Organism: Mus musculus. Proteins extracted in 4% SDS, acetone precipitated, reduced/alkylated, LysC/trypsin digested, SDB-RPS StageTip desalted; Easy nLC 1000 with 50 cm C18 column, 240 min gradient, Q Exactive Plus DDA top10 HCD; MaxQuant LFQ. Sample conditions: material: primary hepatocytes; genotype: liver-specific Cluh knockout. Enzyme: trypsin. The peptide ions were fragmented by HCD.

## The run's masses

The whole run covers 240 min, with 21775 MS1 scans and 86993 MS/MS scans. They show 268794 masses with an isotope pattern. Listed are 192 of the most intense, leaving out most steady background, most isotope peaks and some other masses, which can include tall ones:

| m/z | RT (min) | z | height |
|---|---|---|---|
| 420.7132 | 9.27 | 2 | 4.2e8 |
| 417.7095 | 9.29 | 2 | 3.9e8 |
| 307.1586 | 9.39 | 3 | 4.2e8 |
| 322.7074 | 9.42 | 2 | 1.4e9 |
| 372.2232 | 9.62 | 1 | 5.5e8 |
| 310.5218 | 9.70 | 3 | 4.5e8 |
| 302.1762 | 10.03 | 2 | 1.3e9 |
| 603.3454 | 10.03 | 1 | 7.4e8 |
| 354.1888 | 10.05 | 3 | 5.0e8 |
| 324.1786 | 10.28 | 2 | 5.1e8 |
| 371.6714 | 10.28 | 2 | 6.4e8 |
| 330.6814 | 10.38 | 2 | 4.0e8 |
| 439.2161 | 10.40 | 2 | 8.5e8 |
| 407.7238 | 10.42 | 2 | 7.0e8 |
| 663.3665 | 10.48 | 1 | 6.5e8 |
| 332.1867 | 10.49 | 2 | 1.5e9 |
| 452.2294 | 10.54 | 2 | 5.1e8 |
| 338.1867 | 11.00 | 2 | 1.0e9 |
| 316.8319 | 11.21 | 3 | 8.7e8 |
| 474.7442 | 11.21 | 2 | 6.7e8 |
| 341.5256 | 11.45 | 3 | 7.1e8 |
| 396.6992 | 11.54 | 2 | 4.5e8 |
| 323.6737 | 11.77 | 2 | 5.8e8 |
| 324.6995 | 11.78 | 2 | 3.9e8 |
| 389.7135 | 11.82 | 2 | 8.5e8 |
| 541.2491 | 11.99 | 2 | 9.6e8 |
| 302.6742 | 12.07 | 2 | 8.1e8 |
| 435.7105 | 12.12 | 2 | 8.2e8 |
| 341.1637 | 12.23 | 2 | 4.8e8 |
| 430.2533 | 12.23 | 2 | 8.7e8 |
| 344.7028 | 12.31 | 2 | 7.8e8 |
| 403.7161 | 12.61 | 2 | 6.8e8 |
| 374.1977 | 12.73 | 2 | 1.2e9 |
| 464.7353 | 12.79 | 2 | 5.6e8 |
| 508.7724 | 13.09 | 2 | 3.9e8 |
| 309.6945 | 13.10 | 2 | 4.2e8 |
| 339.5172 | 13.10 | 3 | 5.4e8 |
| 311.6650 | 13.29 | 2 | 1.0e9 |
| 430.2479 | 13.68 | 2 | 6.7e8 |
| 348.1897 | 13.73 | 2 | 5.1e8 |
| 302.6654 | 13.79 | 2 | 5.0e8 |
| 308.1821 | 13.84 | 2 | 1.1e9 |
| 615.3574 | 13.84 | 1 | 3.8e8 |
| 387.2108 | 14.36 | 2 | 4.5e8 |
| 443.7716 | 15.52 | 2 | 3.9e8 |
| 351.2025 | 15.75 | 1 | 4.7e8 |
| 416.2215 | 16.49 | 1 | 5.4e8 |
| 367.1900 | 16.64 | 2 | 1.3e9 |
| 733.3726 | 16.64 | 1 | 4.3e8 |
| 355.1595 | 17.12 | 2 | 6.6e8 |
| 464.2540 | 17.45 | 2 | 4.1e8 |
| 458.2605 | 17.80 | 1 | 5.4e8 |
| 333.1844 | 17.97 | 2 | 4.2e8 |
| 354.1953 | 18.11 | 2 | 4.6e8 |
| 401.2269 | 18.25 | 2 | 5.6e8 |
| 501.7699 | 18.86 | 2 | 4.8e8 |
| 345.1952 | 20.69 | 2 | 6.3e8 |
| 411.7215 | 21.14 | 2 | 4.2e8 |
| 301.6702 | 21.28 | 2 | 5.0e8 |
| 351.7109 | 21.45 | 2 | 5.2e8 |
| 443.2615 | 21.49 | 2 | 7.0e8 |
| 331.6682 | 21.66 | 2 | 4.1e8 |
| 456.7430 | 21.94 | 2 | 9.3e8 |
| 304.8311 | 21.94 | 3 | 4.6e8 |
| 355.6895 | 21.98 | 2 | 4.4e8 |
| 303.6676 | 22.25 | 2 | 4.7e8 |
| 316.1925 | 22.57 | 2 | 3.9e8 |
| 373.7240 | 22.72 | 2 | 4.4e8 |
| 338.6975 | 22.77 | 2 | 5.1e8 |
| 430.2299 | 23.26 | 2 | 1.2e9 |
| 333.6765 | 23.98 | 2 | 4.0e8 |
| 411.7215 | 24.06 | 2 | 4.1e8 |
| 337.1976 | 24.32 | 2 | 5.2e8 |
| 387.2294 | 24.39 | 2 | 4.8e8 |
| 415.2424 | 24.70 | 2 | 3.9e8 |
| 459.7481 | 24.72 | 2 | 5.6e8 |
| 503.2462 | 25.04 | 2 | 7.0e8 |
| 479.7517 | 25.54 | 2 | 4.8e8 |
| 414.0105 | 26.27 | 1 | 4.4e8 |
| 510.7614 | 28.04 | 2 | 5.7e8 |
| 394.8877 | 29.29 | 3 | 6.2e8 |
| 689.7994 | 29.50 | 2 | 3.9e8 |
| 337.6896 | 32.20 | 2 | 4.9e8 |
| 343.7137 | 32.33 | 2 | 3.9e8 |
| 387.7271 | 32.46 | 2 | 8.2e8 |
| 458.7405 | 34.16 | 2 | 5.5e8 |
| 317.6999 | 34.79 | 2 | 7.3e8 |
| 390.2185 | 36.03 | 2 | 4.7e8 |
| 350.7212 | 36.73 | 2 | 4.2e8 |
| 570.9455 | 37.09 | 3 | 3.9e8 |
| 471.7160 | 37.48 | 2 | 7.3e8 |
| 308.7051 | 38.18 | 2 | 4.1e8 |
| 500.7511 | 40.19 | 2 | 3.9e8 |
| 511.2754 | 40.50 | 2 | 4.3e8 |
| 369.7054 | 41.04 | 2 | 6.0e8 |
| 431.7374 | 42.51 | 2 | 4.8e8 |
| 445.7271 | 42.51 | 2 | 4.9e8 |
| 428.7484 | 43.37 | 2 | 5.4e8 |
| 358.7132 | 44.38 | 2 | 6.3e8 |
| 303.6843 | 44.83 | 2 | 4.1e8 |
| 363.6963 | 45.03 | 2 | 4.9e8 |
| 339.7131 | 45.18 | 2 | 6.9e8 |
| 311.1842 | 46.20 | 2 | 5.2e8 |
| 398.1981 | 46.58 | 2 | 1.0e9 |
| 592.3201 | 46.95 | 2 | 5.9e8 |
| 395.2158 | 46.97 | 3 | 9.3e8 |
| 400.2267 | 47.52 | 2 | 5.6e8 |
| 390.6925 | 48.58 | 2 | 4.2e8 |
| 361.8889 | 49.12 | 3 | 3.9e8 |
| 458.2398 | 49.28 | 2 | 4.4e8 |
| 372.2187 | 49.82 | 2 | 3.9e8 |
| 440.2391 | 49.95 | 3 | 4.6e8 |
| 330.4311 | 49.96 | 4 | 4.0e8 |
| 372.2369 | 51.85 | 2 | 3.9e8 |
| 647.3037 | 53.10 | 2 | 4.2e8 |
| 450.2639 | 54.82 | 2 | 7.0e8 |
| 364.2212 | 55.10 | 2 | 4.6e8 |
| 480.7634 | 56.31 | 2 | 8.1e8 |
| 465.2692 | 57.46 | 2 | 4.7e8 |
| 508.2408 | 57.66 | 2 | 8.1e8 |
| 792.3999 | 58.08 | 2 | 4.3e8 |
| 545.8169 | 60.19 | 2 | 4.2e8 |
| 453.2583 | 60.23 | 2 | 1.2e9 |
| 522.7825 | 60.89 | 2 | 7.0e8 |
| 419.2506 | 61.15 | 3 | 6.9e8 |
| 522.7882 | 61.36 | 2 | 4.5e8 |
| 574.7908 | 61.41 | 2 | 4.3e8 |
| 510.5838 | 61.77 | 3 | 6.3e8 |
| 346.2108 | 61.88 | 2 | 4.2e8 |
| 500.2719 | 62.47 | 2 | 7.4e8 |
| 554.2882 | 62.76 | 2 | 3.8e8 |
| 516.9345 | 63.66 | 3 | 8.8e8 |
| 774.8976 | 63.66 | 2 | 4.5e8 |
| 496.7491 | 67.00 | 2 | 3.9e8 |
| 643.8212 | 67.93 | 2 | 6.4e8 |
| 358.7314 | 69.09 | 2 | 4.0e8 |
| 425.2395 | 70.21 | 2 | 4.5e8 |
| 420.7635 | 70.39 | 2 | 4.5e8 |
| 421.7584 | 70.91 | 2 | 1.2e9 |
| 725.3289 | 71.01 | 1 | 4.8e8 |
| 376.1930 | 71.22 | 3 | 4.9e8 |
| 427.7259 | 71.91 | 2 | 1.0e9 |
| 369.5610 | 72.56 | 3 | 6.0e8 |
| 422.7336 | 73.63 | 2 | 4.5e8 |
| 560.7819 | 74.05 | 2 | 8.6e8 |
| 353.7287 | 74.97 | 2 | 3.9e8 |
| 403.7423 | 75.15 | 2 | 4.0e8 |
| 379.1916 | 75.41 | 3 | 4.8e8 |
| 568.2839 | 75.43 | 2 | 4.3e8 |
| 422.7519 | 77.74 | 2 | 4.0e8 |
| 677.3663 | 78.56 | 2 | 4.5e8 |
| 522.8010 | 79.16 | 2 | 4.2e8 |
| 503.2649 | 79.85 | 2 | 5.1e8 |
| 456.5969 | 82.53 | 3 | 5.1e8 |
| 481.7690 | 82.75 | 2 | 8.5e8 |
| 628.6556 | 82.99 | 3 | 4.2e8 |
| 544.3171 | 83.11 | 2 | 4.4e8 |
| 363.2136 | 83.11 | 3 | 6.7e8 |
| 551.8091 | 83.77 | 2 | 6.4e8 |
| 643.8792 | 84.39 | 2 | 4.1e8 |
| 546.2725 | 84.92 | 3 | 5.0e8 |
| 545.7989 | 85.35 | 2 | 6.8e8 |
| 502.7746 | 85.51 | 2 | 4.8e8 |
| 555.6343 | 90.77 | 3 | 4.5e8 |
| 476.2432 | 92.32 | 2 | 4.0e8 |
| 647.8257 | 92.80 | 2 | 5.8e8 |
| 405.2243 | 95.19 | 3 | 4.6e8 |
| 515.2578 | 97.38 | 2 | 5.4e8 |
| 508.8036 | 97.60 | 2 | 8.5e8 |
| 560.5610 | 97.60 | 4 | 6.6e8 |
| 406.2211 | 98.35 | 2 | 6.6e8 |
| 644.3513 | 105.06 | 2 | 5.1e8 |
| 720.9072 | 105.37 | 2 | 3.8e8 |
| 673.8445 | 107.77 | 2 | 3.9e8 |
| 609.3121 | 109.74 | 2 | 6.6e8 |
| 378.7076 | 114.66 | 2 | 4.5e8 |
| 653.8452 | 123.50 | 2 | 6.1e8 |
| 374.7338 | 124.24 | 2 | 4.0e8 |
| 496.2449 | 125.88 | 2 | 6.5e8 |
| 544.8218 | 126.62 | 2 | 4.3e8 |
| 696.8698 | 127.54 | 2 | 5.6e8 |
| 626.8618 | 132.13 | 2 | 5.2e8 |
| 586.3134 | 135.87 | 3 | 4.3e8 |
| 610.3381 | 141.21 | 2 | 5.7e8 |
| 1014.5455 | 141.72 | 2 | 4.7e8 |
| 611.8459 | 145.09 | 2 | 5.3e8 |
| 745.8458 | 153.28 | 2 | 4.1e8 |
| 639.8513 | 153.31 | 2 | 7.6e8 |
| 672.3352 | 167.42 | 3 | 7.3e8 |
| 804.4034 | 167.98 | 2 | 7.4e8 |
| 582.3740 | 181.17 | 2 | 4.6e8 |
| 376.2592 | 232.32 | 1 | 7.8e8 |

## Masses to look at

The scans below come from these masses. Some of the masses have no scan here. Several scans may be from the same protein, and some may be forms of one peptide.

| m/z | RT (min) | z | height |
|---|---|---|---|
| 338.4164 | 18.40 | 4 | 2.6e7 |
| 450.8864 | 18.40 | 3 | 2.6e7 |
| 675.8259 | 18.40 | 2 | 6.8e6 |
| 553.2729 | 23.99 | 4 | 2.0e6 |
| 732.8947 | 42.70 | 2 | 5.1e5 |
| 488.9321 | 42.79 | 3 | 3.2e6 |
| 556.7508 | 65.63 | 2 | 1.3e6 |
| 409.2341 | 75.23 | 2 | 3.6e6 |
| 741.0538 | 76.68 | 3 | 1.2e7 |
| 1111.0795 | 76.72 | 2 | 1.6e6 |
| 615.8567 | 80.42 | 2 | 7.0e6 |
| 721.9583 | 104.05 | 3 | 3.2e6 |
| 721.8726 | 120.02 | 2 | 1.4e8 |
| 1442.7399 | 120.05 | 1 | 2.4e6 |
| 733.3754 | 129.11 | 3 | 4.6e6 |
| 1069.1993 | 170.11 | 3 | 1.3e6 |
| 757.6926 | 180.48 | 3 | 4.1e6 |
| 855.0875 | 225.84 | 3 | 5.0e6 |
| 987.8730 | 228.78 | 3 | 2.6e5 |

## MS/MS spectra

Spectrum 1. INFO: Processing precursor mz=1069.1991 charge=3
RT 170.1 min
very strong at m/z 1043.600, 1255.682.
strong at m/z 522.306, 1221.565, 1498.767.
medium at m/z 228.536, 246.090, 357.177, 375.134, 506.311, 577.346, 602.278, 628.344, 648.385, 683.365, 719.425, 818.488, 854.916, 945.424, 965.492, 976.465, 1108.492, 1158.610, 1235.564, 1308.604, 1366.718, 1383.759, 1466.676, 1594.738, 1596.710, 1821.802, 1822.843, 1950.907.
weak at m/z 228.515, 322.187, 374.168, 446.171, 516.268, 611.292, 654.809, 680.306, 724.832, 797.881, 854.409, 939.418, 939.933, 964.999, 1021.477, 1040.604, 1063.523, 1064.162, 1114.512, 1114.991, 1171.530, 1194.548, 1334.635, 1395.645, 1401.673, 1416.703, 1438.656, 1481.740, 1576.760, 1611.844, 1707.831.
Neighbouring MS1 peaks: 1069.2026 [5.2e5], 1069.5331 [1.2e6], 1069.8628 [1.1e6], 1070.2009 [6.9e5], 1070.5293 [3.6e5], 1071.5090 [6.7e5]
Putative IDs:
1. NMEAGAGRASYISSAQLDQPDPGAVAAAAIFR | 0.99
Source protein: Triokinase/FMN cyclase (Tkfc, Q8VC30)
Labelled peaks: 246.090 (b2), 322.187 (y2), 357.177 (int(QLD)), 374.168 (int(SSAQ)), 375.134 (b3), 446.171 (b4), 506.311 (y4), 522.306 (y11++), 577.346 (y5), 602.278 (b12-H2O++), 611.292 (b12++), 628.344 (y13++), 648.385 (y6), 654.809 (b13++), 683.365 (y14-H2O++), 719.425 (y7), 724.832 (b15-H2O++), 797.881 (b16++), 818.488 (y8), 854.409 (b17++), 854.916 (b17++ M+1), 945.424 (b10), 1043.600 (y11), 1063.523 (parent-NH3+++), 1108.492 (b11), 1158.610 (y12), 1194.548 (b24++), 1221.565 (b12), 1235.564 (b25-NH3++), 1255.682 (y13), 1308.604 (b13), 1366.718 (y14-NH3), 1383.759 (y14), 1395.645 (b14), 1466.676 (b15), 1481.740 (y15-NH3), 1498.767 (y15), 1594.738 (b16), 1611.844 (y16), 1707.831 (b17), 1822.843 (b18), 1950.907 (b19)

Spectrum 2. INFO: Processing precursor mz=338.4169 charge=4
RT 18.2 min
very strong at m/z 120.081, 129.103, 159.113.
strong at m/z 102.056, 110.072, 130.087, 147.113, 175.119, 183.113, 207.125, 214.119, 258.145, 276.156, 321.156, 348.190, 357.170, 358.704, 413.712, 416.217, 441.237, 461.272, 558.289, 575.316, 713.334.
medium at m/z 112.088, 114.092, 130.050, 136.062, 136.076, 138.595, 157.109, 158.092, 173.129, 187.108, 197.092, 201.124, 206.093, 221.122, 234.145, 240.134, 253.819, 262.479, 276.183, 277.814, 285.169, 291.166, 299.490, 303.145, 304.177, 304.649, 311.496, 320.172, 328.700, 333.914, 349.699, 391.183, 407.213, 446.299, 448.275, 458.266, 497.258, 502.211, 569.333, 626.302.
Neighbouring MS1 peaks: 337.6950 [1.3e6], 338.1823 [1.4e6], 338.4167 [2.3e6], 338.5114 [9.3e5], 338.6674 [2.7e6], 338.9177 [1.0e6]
Putative IDs:
1. RFHKFDEDEK | 0.99
Source protein: Glycerol-3-phosphate dehydrogenase, mitochondrial (Gpd2, Q64521)
Labelled peaks: 102.056 (imm(E)), 110.072 (imm(H)), 112.088 (imm(R-NH3)), 120.081 (imm(F)), 129.103 (y1-H2O), 130.087 (y1-NH3), 147.113 (y1), 221.122 (b3++), 258.145 (y2-H2O), 276.156 (y2), 276.183 (a2), 277.814 (b6+++), 285.169 (b4++), 304.177 (b2), 333.914 (parent-H2O++++), 349.699 (b5-H2O++), 358.704 (b5++), 391.183 (y3), 407.213 (b6-H2O++), 416.217 (b6++), 441.237 (b3), 502.211 (y4-H2O), 569.333 (b4)

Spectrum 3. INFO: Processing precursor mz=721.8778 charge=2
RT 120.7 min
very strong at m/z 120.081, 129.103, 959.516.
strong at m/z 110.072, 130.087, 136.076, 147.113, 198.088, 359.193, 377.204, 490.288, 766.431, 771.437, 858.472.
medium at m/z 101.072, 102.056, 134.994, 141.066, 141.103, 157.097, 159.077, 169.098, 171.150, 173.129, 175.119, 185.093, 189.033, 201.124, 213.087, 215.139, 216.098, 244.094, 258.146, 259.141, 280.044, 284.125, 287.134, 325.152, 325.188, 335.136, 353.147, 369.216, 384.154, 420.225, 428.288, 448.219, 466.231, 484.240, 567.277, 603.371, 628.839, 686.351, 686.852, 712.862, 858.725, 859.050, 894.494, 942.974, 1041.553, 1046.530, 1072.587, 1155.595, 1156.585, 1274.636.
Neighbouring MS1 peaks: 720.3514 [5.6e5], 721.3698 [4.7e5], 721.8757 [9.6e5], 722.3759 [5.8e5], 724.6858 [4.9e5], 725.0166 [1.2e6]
Putative IDs:
1. EGPSLTSPAQ(+0.98)VLSR | 0.90
Source protein: Triokinase/FMN cyclase (Tkfc, Q8VC30)
Labelled peaks: 102.056 (a1), 159.077 (a2), 175.119 (y1), 284.125 (b3), 353.147 (b4-H2O), 466.231 (b5-H2O), 484.240 (b5), 567.277 (b6-H2O), 771.437 (y7), 858.472 (y8), 959.516 (y9)

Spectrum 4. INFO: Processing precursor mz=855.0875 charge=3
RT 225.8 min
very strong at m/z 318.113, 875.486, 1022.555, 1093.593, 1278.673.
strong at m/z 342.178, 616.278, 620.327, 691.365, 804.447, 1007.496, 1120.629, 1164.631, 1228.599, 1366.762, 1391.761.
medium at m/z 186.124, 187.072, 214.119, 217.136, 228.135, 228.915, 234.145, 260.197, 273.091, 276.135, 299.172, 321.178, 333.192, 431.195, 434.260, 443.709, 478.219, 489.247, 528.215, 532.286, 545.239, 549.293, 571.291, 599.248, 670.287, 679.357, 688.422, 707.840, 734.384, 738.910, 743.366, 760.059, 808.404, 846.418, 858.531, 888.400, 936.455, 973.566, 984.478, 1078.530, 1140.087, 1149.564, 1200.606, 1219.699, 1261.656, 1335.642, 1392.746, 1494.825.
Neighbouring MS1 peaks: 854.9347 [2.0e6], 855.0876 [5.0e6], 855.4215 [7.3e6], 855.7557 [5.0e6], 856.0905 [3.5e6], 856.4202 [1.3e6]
Putative IDs:
1. AAPGDRTMLDSLWAAAQEFQAWK | 0.90
Source protein: Triokinase/FMN cyclase (Tkfc, Q8VC30)
Labelled peaks: 276.135 (b6-NH3++), 333.192 (y2), 532.286 (y4), 679.357 (y5), 707.840 (b13++), 743.366 (b14++), 808.404 (y6), 936.455 (y7), 1007.496 (y8), 1078.530 (y9), 1149.564 (y10), 1200.606 (a12), 1228.599 (b12), 1335.642 (y11)

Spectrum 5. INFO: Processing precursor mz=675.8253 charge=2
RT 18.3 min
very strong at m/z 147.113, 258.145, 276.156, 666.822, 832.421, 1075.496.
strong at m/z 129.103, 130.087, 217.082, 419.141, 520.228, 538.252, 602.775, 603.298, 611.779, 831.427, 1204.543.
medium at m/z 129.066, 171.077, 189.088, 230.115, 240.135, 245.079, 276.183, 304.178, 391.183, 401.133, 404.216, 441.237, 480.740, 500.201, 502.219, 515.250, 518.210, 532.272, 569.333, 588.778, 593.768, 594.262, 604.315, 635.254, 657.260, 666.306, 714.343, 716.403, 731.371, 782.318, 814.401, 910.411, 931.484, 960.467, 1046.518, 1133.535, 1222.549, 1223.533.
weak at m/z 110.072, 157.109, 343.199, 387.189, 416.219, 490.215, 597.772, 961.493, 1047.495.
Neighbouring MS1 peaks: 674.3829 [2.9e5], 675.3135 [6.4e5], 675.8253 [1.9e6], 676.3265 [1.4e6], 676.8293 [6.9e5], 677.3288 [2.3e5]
The same neutral mass as scan 2, in a different charge state and at about the same time. The peaks in common include scan 2's b2, b3, b4, b6++, y1, y2 and y3.
Putative IDs:
1. RFHKFDEDEK | 0.99
Source protein: Glycerol-3-phosphate dehydrogenase, mitochondrial (Gpd2, Q64521)
Labelled peaks: 110.072 (imm(H)), 129.103 (y1-H2O), 130.087 (y1-NH3), 147.113 (y1), 217.082 (int(DE-CO)), 245.079 (int(DE)), 258.145 (y2-H2O), 276.156 (y2), 276.183 (a2), 304.178 (b2), 391.183 (y3), 416.219 (b6++), 441.237 (b3), 480.740 (b7++), 502.219 (y4-H2O), 520.228 (y4), 538.252 (b8++), 569.333 (b4), 588.778 (y9-H2O++), 593.768 (b9-H2O++), 594.262 (b9-NH3++), 597.772 (y9++), 602.775 (b9++), 635.254 (y5), 666.822 (parent-H2O++), 716.403 (b5), 782.318 (y6), 814.401 (b6-NH3), 831.427 (b6), 910.411 (y7), 960.467 (b7), 1075.496 (b8), 1204.543 (b9)

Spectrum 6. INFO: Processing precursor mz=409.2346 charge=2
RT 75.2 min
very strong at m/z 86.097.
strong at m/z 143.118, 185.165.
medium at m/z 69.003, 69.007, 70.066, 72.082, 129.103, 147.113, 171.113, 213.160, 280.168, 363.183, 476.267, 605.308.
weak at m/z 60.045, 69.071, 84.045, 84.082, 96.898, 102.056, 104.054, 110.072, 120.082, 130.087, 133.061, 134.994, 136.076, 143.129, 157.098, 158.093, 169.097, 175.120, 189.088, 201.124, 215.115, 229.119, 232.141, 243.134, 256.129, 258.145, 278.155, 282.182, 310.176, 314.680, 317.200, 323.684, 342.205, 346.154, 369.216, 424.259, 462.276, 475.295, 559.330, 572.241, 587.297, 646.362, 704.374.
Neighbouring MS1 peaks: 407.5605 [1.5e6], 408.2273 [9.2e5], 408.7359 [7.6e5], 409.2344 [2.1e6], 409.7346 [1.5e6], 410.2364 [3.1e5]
Putative IDs:
1. IVELMGR | 0.99
Source protein: Glycerol-3-phosphate dehydrogenase, mitochondrial (Gpd2, Q64521)
Labelled peaks: 72.082 (imm(V)), 84.045 (imm(E-H2O)), 86.097 (imm(L/I)), 102.056 (imm(E)), 104.054 (imm(M)), 158.093 (y1-NH3), 175.120 (y1), 185.165 (a2), 201.124 (int(VE-CO)), 213.160 (b2), 215.115 (y2-NH3), 229.119 (int(VE)), 232.141 (y2), 243.134 (int(EL)), 342.205 (b3), 346.154 (y3-NH3), 363.183 (y3), 476.267 (y4), 587.297 (y5-H2O), 605.308 (y5), 704.374 (y6)

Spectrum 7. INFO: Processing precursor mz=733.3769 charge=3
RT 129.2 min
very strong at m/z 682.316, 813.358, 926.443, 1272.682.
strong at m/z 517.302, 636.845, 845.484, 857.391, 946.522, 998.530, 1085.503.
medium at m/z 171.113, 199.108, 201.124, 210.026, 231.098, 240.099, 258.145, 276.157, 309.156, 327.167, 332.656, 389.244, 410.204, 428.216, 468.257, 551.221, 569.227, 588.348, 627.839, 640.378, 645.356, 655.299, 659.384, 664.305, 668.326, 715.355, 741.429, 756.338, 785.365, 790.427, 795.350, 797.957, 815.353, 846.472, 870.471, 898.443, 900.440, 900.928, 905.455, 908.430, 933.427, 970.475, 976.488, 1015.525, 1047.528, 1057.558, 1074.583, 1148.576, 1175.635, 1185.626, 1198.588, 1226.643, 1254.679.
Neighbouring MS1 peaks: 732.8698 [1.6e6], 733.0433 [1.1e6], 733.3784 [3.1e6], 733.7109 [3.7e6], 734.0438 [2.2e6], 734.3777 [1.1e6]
Putative IDs: not identified
Some peaks fit a peptide that may have been co-isolated: RIQEITEQLDITTSEYEK (3+), giving 276.157 (y2), 640.378 (b5), 741.429 (b6), 756.338 (y6), 857.391 (y7), 870.471 (b7), 970.475 (y8), 998.530 (b8), 1085.503 (y9), 1198.588 (y10), 1226.643 (b10)

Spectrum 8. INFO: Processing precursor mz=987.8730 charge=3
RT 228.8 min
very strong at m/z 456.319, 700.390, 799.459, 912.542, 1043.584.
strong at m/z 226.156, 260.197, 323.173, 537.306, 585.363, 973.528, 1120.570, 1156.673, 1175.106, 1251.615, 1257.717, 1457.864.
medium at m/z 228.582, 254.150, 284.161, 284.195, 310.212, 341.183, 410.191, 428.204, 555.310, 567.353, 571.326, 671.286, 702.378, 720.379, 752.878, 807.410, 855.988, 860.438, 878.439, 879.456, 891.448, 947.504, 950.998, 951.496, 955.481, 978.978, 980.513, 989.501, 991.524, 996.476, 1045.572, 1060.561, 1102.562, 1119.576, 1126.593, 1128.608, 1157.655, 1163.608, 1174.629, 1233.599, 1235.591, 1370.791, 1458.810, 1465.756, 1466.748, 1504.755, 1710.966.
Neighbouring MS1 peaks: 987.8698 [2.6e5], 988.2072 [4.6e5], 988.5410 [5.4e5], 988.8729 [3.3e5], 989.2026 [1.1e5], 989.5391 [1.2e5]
Putative IDs:
1. ALVGTFMSALEMPGVSLTLMLVDEPVLK | 0.90
Source protein: Triokinase/FMN cyclase (Tkfc, Q8VC30)
Labelled peaks: 254.150 (int(PGV)), 260.197 (y2), 284.195 (b3), 310.212 (int(PVL)), 341.183 (int(PGVS)), 456.319 (y4), 567.353 (y5-H2O), 571.326 (b6-H2O), 585.363 (y5), 700.390 (y6), 720.379 (b7), 799.459 (y7), 807.410 (b8), 855.988 (y16++), 860.438 (b9-H2O), 878.439 (b9), 912.542 (y8), 973.528 (b10-H2O), 991.524 (b10), 1043.584 (y9), 1102.562 (b11-H2O), 1120.570 (b11), 1156.673 (y10), 1233.599 (b12-H2O), 1251.615 (b12), 1257.717 (y11), 1370.791 (y12), 1504.755 (b15), 1710.966 (y16)

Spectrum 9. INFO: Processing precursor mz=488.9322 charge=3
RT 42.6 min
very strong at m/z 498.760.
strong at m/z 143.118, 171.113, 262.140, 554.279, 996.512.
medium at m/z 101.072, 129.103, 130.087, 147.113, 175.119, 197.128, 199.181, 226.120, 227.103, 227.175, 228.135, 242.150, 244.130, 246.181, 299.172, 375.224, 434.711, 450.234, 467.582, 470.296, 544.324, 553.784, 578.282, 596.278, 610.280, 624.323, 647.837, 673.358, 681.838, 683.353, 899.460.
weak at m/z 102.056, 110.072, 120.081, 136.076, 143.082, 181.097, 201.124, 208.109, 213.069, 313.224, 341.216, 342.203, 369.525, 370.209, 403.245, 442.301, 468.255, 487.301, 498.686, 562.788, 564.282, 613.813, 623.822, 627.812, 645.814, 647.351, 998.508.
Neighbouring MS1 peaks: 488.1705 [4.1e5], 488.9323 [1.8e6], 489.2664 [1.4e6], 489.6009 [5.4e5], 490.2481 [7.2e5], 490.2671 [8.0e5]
Putative IDs:
1. VAAVQPPEEGPSRK | 0.99
Source protein: Eukaryotic translation initiation factor 4B (Eif4b, Q8BGD9)
Labelled peaks: 101.072 (imm(Q)), 102.056 (imm(E)), 129.103 (y1-H2O), 130.087 (y1-NH3), 143.082 (int(AA)), 143.118 (a2), 147.113 (y1), 171.113 (b2), 226.120 (int(QP)), 227.103 (int(PE)), 228.135 (int(VQ)), 242.150 (b3), 299.172 (int(AVQ)), 313.224 (a4), 341.216 (b4), 370.209 (int(AAVQ)), 450.234 (y8++), 487.301 (y4), 498.760 (y9++), 544.324 (y5), 553.784 (y10-H2O++), 554.279 (y10-NH3++), 562.788 (y10++), 647.837 (y12++), 673.358 (y6), 683.353 (y13++), 899.460 (y8), 996.512 (y9)

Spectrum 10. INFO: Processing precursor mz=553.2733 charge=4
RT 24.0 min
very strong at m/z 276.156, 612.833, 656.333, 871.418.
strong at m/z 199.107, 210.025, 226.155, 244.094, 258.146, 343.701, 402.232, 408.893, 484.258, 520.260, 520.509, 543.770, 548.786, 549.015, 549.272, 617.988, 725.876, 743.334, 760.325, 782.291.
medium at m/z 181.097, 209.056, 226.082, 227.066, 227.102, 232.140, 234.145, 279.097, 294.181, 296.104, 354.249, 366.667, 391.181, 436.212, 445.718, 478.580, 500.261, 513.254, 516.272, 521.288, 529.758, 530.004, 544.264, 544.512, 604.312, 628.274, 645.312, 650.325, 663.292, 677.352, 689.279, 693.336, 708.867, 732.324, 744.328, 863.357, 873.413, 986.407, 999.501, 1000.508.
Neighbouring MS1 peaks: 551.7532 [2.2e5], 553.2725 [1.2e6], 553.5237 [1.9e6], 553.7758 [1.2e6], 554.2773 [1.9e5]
Putative IDs:
1. DQDSRSAPEPKKPEENPASK | 0.99
Source protein: Eukaryotic translation initiation factor 4B (Eif4b, Q8BGD9)
Labelled peaks: 199.107 (int(PE-CO)), 226.082 (b2-H2O), 226.155 (int(PK)), 227.066 (b2-NH3), 227.102 (int(PE)), 234.145 (y2), 244.094 (b2), 354.249 (int(PKK)), 402.232 (y4), 408.893 (y11+++), 436.212 (y8++), 484.258 (y13+++), 500.261 (y9++), 516.272 (y5), 549.015 (parent-NH3++++), 604.312 (y11-NH3++), 612.833 (y11++), 617.988 (y17+++), 645.312 (y6), 656.333 (y18+++), 677.352 (y12++), 689.279 (b6), 725.876 (y13++), 732.324 (a7), 760.325 (b7), 871.418 (y8), 986.407 (b9), 999.501 (y9), 1000.508 (y9 M+1)

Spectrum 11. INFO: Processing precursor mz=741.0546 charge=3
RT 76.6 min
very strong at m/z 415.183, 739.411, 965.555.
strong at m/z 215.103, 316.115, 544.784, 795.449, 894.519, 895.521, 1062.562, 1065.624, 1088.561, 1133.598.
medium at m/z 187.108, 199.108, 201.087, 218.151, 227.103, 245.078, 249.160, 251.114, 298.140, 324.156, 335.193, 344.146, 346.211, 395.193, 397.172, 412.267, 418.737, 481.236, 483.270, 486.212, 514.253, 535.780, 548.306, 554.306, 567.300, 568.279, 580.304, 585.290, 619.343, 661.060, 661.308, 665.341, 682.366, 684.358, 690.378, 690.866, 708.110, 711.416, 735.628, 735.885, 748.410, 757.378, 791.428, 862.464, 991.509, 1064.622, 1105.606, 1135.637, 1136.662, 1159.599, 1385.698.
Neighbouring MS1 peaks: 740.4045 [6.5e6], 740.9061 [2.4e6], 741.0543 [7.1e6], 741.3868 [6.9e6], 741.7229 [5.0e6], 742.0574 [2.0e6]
Putative IDs:
1. IRAAPTEPPEAPEATAAGGVTSK | 0.99
Source protein: Triokinase/FMN cyclase (Tkfc, Q8VC30)
Labelled peaks: 298.140 (int(PEA)), 324.156 (int(EPP)), 335.193 (y3), 395.193 (int(PPEA)), 412.267 (b4), 418.737 (b8++), 535.780 (y12-H2O++), 544.784 (y12++), 548.306 (y6), 567.300 (b11++), 580.304 (y13++), 619.343 (y7), 690.378 (y8), 711.416 (a7), 739.411 (b7), 791.428 (y9), 862.464 (y10), 991.509 (y11), 1062.562 (b10), 1088.561 (y12), 1105.606 (a11), 1133.598 (b11), 1159.599 (y13), 1385.698 (y15)
Looks chimeric with: VDEAVAVLQAHQAK (2+), giving 215.103 (b2), 218.151 (y2), 344.146 (b3), 346.211 (y3), 415.183 (b4), 483.270 (y4), 514.253 (b5), 554.306 (y5), 585.290 (b6), 682.366 (y6), 684.358 (b7), 795.449 (y7), 894.519 (y8), 965.555 (y9), 1064.622 (y10)

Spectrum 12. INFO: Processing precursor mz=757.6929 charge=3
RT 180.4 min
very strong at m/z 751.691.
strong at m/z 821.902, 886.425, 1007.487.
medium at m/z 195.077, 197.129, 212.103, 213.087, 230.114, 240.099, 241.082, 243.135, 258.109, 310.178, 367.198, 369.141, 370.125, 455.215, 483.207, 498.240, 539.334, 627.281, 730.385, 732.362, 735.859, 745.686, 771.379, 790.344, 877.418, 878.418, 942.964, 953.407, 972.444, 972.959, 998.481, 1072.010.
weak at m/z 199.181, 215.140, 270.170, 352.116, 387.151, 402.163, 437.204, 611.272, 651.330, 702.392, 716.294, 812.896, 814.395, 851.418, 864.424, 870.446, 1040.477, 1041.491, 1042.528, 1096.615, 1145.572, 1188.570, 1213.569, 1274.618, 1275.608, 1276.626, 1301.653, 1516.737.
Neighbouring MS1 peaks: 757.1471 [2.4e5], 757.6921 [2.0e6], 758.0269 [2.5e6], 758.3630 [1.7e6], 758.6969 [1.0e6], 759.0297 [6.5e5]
Putative IDs:
1. QEELETATRFLYYEMGYK | 0.99
Source protein: Glycerol-3-phosphate dehydrogenase, mitochondrial (Gpd2, Q64521)
Labelled peaks: 215.140 (int(EL-CO)), 230.114 (a2), 240.099 (b2-H2O), 241.082 (b2-NH3), 243.135 (int(EL)), 258.109 (b2), 310.178 (y2), 367.198 (y3), 369.141 (b3-H2O), 370.125 (b3-NH3), 387.151 (b3), 483.207 (b4-NH3), 498.240 (y4), 611.272 (b5-H2O), 627.281 (y5), 732.362 (b12-H2O++), 735.859 (y11++), 751.691 (parent-H2O+++), 771.379 (y12++), 790.344 (y6), 812.896 (y13-H2O++), 821.902 (y13++), 877.418 (y14-H2O++), 878.418 (b14-H2O++), 886.425 (y14++), 942.964 (y15++), 953.407 (y7), 972.444 (b16-H2O++), 998.481 (y16-H2O++), 1007.487 (y16++), 1041.491 (b9-NH3), 1072.010 (y17++), 1213.569 (y9)

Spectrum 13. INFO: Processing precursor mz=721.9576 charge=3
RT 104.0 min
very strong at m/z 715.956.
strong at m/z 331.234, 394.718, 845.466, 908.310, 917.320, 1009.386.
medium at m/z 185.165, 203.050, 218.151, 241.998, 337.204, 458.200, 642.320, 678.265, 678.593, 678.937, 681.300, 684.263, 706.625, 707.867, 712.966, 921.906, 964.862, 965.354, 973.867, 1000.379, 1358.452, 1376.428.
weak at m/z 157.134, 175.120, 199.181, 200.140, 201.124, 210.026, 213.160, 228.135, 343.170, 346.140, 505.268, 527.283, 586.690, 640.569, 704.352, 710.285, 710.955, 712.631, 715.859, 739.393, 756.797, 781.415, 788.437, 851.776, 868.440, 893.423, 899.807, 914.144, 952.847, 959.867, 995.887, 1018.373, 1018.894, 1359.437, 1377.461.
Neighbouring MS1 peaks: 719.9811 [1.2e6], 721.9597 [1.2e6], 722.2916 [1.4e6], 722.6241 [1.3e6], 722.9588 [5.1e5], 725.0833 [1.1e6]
Putative IDs: unknown

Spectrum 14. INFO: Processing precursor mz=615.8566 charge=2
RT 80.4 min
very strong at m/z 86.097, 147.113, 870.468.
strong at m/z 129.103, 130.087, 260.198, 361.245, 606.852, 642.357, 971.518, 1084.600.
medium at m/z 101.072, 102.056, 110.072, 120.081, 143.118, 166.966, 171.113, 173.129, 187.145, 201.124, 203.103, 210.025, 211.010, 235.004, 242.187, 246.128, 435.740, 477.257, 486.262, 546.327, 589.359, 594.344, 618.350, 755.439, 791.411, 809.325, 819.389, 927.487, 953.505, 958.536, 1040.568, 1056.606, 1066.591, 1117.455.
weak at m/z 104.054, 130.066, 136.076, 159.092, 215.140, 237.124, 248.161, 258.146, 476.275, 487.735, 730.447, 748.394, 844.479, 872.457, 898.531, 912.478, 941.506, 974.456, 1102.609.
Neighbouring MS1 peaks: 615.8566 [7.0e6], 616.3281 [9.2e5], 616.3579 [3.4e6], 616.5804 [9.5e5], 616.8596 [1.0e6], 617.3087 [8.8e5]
Putative IDs:
1. VALRSDLDTLK | 0.99
Source protein: Triokinase/FMN cyclase (Tkfc, Q8VC30)
Labelled peaks: 86.097 (imm(L/I)), 129.103 (y1-H2O), 130.087 (y1-NH3), 143.118 (a2), 147.113 (y1), 171.113 (b2), 187.145 (int(TL-CO)), 215.140 (int(TL)), 242.187 (y2-H2O), 260.198 (y2), 361.245 (y3), 435.740 (b8++), 476.275 (y4), 477.257 (b9-H2O++), 486.262 (b9++), 589.359 (y5), 606.852 (parent-H2O++), 642.357 (b6), 755.439 (b7), 791.411 (y7), 870.468 (b8), 953.505 (b9-H2O), 971.518 (b9), 1056.606 (a10), 1066.591 (b10-H2O), 1084.600 (b10)

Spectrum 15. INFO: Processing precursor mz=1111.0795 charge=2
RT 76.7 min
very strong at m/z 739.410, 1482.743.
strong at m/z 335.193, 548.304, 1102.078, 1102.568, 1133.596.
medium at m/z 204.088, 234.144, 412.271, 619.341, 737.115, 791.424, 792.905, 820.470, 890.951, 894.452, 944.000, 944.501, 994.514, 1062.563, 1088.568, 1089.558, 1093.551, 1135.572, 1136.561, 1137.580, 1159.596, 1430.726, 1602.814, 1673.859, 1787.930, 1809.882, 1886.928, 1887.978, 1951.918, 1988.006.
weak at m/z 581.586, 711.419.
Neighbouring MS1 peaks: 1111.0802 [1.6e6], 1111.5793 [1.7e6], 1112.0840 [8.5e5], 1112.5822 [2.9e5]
The same neutral mass as scan 11, in a different charge state and at about the same time. The peaks in common include that scan's b10, b11, y3, y6, y7, y9, y12 and y13.
Putative IDs:
1. IRAAPTEPPEAPEATAAGGVTSK | 0.90
Source protein: Triokinase/FMN cyclase (Tkfc, Q8VC30)
Labelled peaks: 234.144 (y2), 335.193 (y3), 412.271 (b4), 548.304 (y6), 619.341 (y7), 711.419 (a7), 739.410 (b7), 791.424 (y9), 792.905 (b16-H2O++), 894.452 (b19++), 994.514 (b21++), 1062.563 (b10), 1088.568 (y12), 1102.078 (parent-H2O++), 1102.568 (parent-NH3++), 1133.596 (b11), 1159.596 (y13), 1430.726 (b14), 1482.743 (y16), 1602.814 (b16), 1673.859 (b17), 1809.882 (y19), 1988.006 (b21)

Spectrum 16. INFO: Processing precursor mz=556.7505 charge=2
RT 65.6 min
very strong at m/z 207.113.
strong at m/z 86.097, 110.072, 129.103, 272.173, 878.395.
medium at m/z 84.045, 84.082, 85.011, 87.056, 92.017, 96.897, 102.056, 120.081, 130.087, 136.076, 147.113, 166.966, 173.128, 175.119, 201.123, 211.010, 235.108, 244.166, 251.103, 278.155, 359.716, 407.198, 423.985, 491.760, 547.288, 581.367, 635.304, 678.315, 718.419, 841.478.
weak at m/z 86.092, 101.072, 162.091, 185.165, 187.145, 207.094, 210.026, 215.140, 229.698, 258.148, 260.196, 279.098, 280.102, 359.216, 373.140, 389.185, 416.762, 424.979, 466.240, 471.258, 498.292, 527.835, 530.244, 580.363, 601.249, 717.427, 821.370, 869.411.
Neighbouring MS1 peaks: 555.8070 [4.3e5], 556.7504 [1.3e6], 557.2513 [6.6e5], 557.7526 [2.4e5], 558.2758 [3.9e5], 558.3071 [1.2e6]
Putative IDs:
1. SFGGEEVEMK | 0.99
Source protein: Rhophilin-2 (Rhpn2, Q8BWR8)
Labelled peaks: 84.045 (imm(E-H2O)), 84.082 (imm(K-NH3)), 102.056 (imm(E)), 120.081 (imm(F)), 129.103 (y1-H2O), 130.087 (y1-NH3), 147.113 (y1), 207.113 (a2), 235.108 (b2), 278.155 (y2), 389.185 (y3-H2O), 407.198 (y3), 635.304 (y5), 821.370 (y7), 878.395 (y8)

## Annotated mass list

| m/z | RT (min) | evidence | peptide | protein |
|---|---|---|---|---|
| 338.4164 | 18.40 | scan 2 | RFHKFDEDEK | Gpd2 |
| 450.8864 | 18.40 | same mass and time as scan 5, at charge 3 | RFHKFDEDEK | Gpd2 |
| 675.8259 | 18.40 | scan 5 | RFHKFDEDEK | Gpd2 |
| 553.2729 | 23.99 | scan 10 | DQDSRSAPEPKKPEENPASK | Eif4b |
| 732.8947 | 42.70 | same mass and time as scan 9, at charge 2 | VAAVQPPEEGPSRK | Eif4b |
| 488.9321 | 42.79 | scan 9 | VAAVQPPEEGPSRK | Eif4b |
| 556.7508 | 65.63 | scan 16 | SFGGEEVEMK | Rhpn2 |
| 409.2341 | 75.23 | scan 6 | IVELMGR | Gpd2 |
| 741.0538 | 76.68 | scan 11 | IRAAPTEPPEAPEATAAGGVTSK | Tkfc |
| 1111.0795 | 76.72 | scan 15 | IRAAPTEPPEAPEATAAGGVTSK | Tkfc |
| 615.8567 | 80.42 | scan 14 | VALRSDLDTLK | Tkfc |
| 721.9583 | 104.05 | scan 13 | no label | - |
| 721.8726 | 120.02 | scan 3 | EGPSLTSPAQ(+0.98)VLSR | Tkfc |
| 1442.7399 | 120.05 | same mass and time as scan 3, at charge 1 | EGPSLTSPAQ(+0.98)VLSR | Tkfc |
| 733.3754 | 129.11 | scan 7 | no label | - |
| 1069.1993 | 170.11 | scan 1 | NMEAGAGRASYISSAQLDQPDPGAVAAAAIFR | Tkfc |
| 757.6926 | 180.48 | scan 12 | QEELETATRFLYYEMGYK | Gpd2 |
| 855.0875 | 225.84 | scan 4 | AAPGDRTMLDSLWAAAQEFQAWK | Tkfc |
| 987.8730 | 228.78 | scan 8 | ALVGTFMSALEMPGVSLTLMLVDEPVLK | Tkfc |

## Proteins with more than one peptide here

- Scans 1, 3, 4, 8, 11, 14 and 15: 6 peptides of Triokinase/FMN cyclase (Tkfc, Q8VC30). These scans cover residues 36-46, 298-325, 350-372, 421-434, 488-510 and 536-567 of its 578 residues.
- Scans 2, 5, 6 and 12: 3 peptides of Glycerol-3-phosphate dehydrogenase, mitochondrial (Gpd2, Q64521). These scans cover residues 573-579, 589-606 and 631-640 of its 727 residues.
- Scans 9 and 10: 2 peptides of Eukaryotic translation initiation factor 4B (Eif4b, Q8BGD9). These scans cover residues 512-525 and 567-586 of its 611 residues.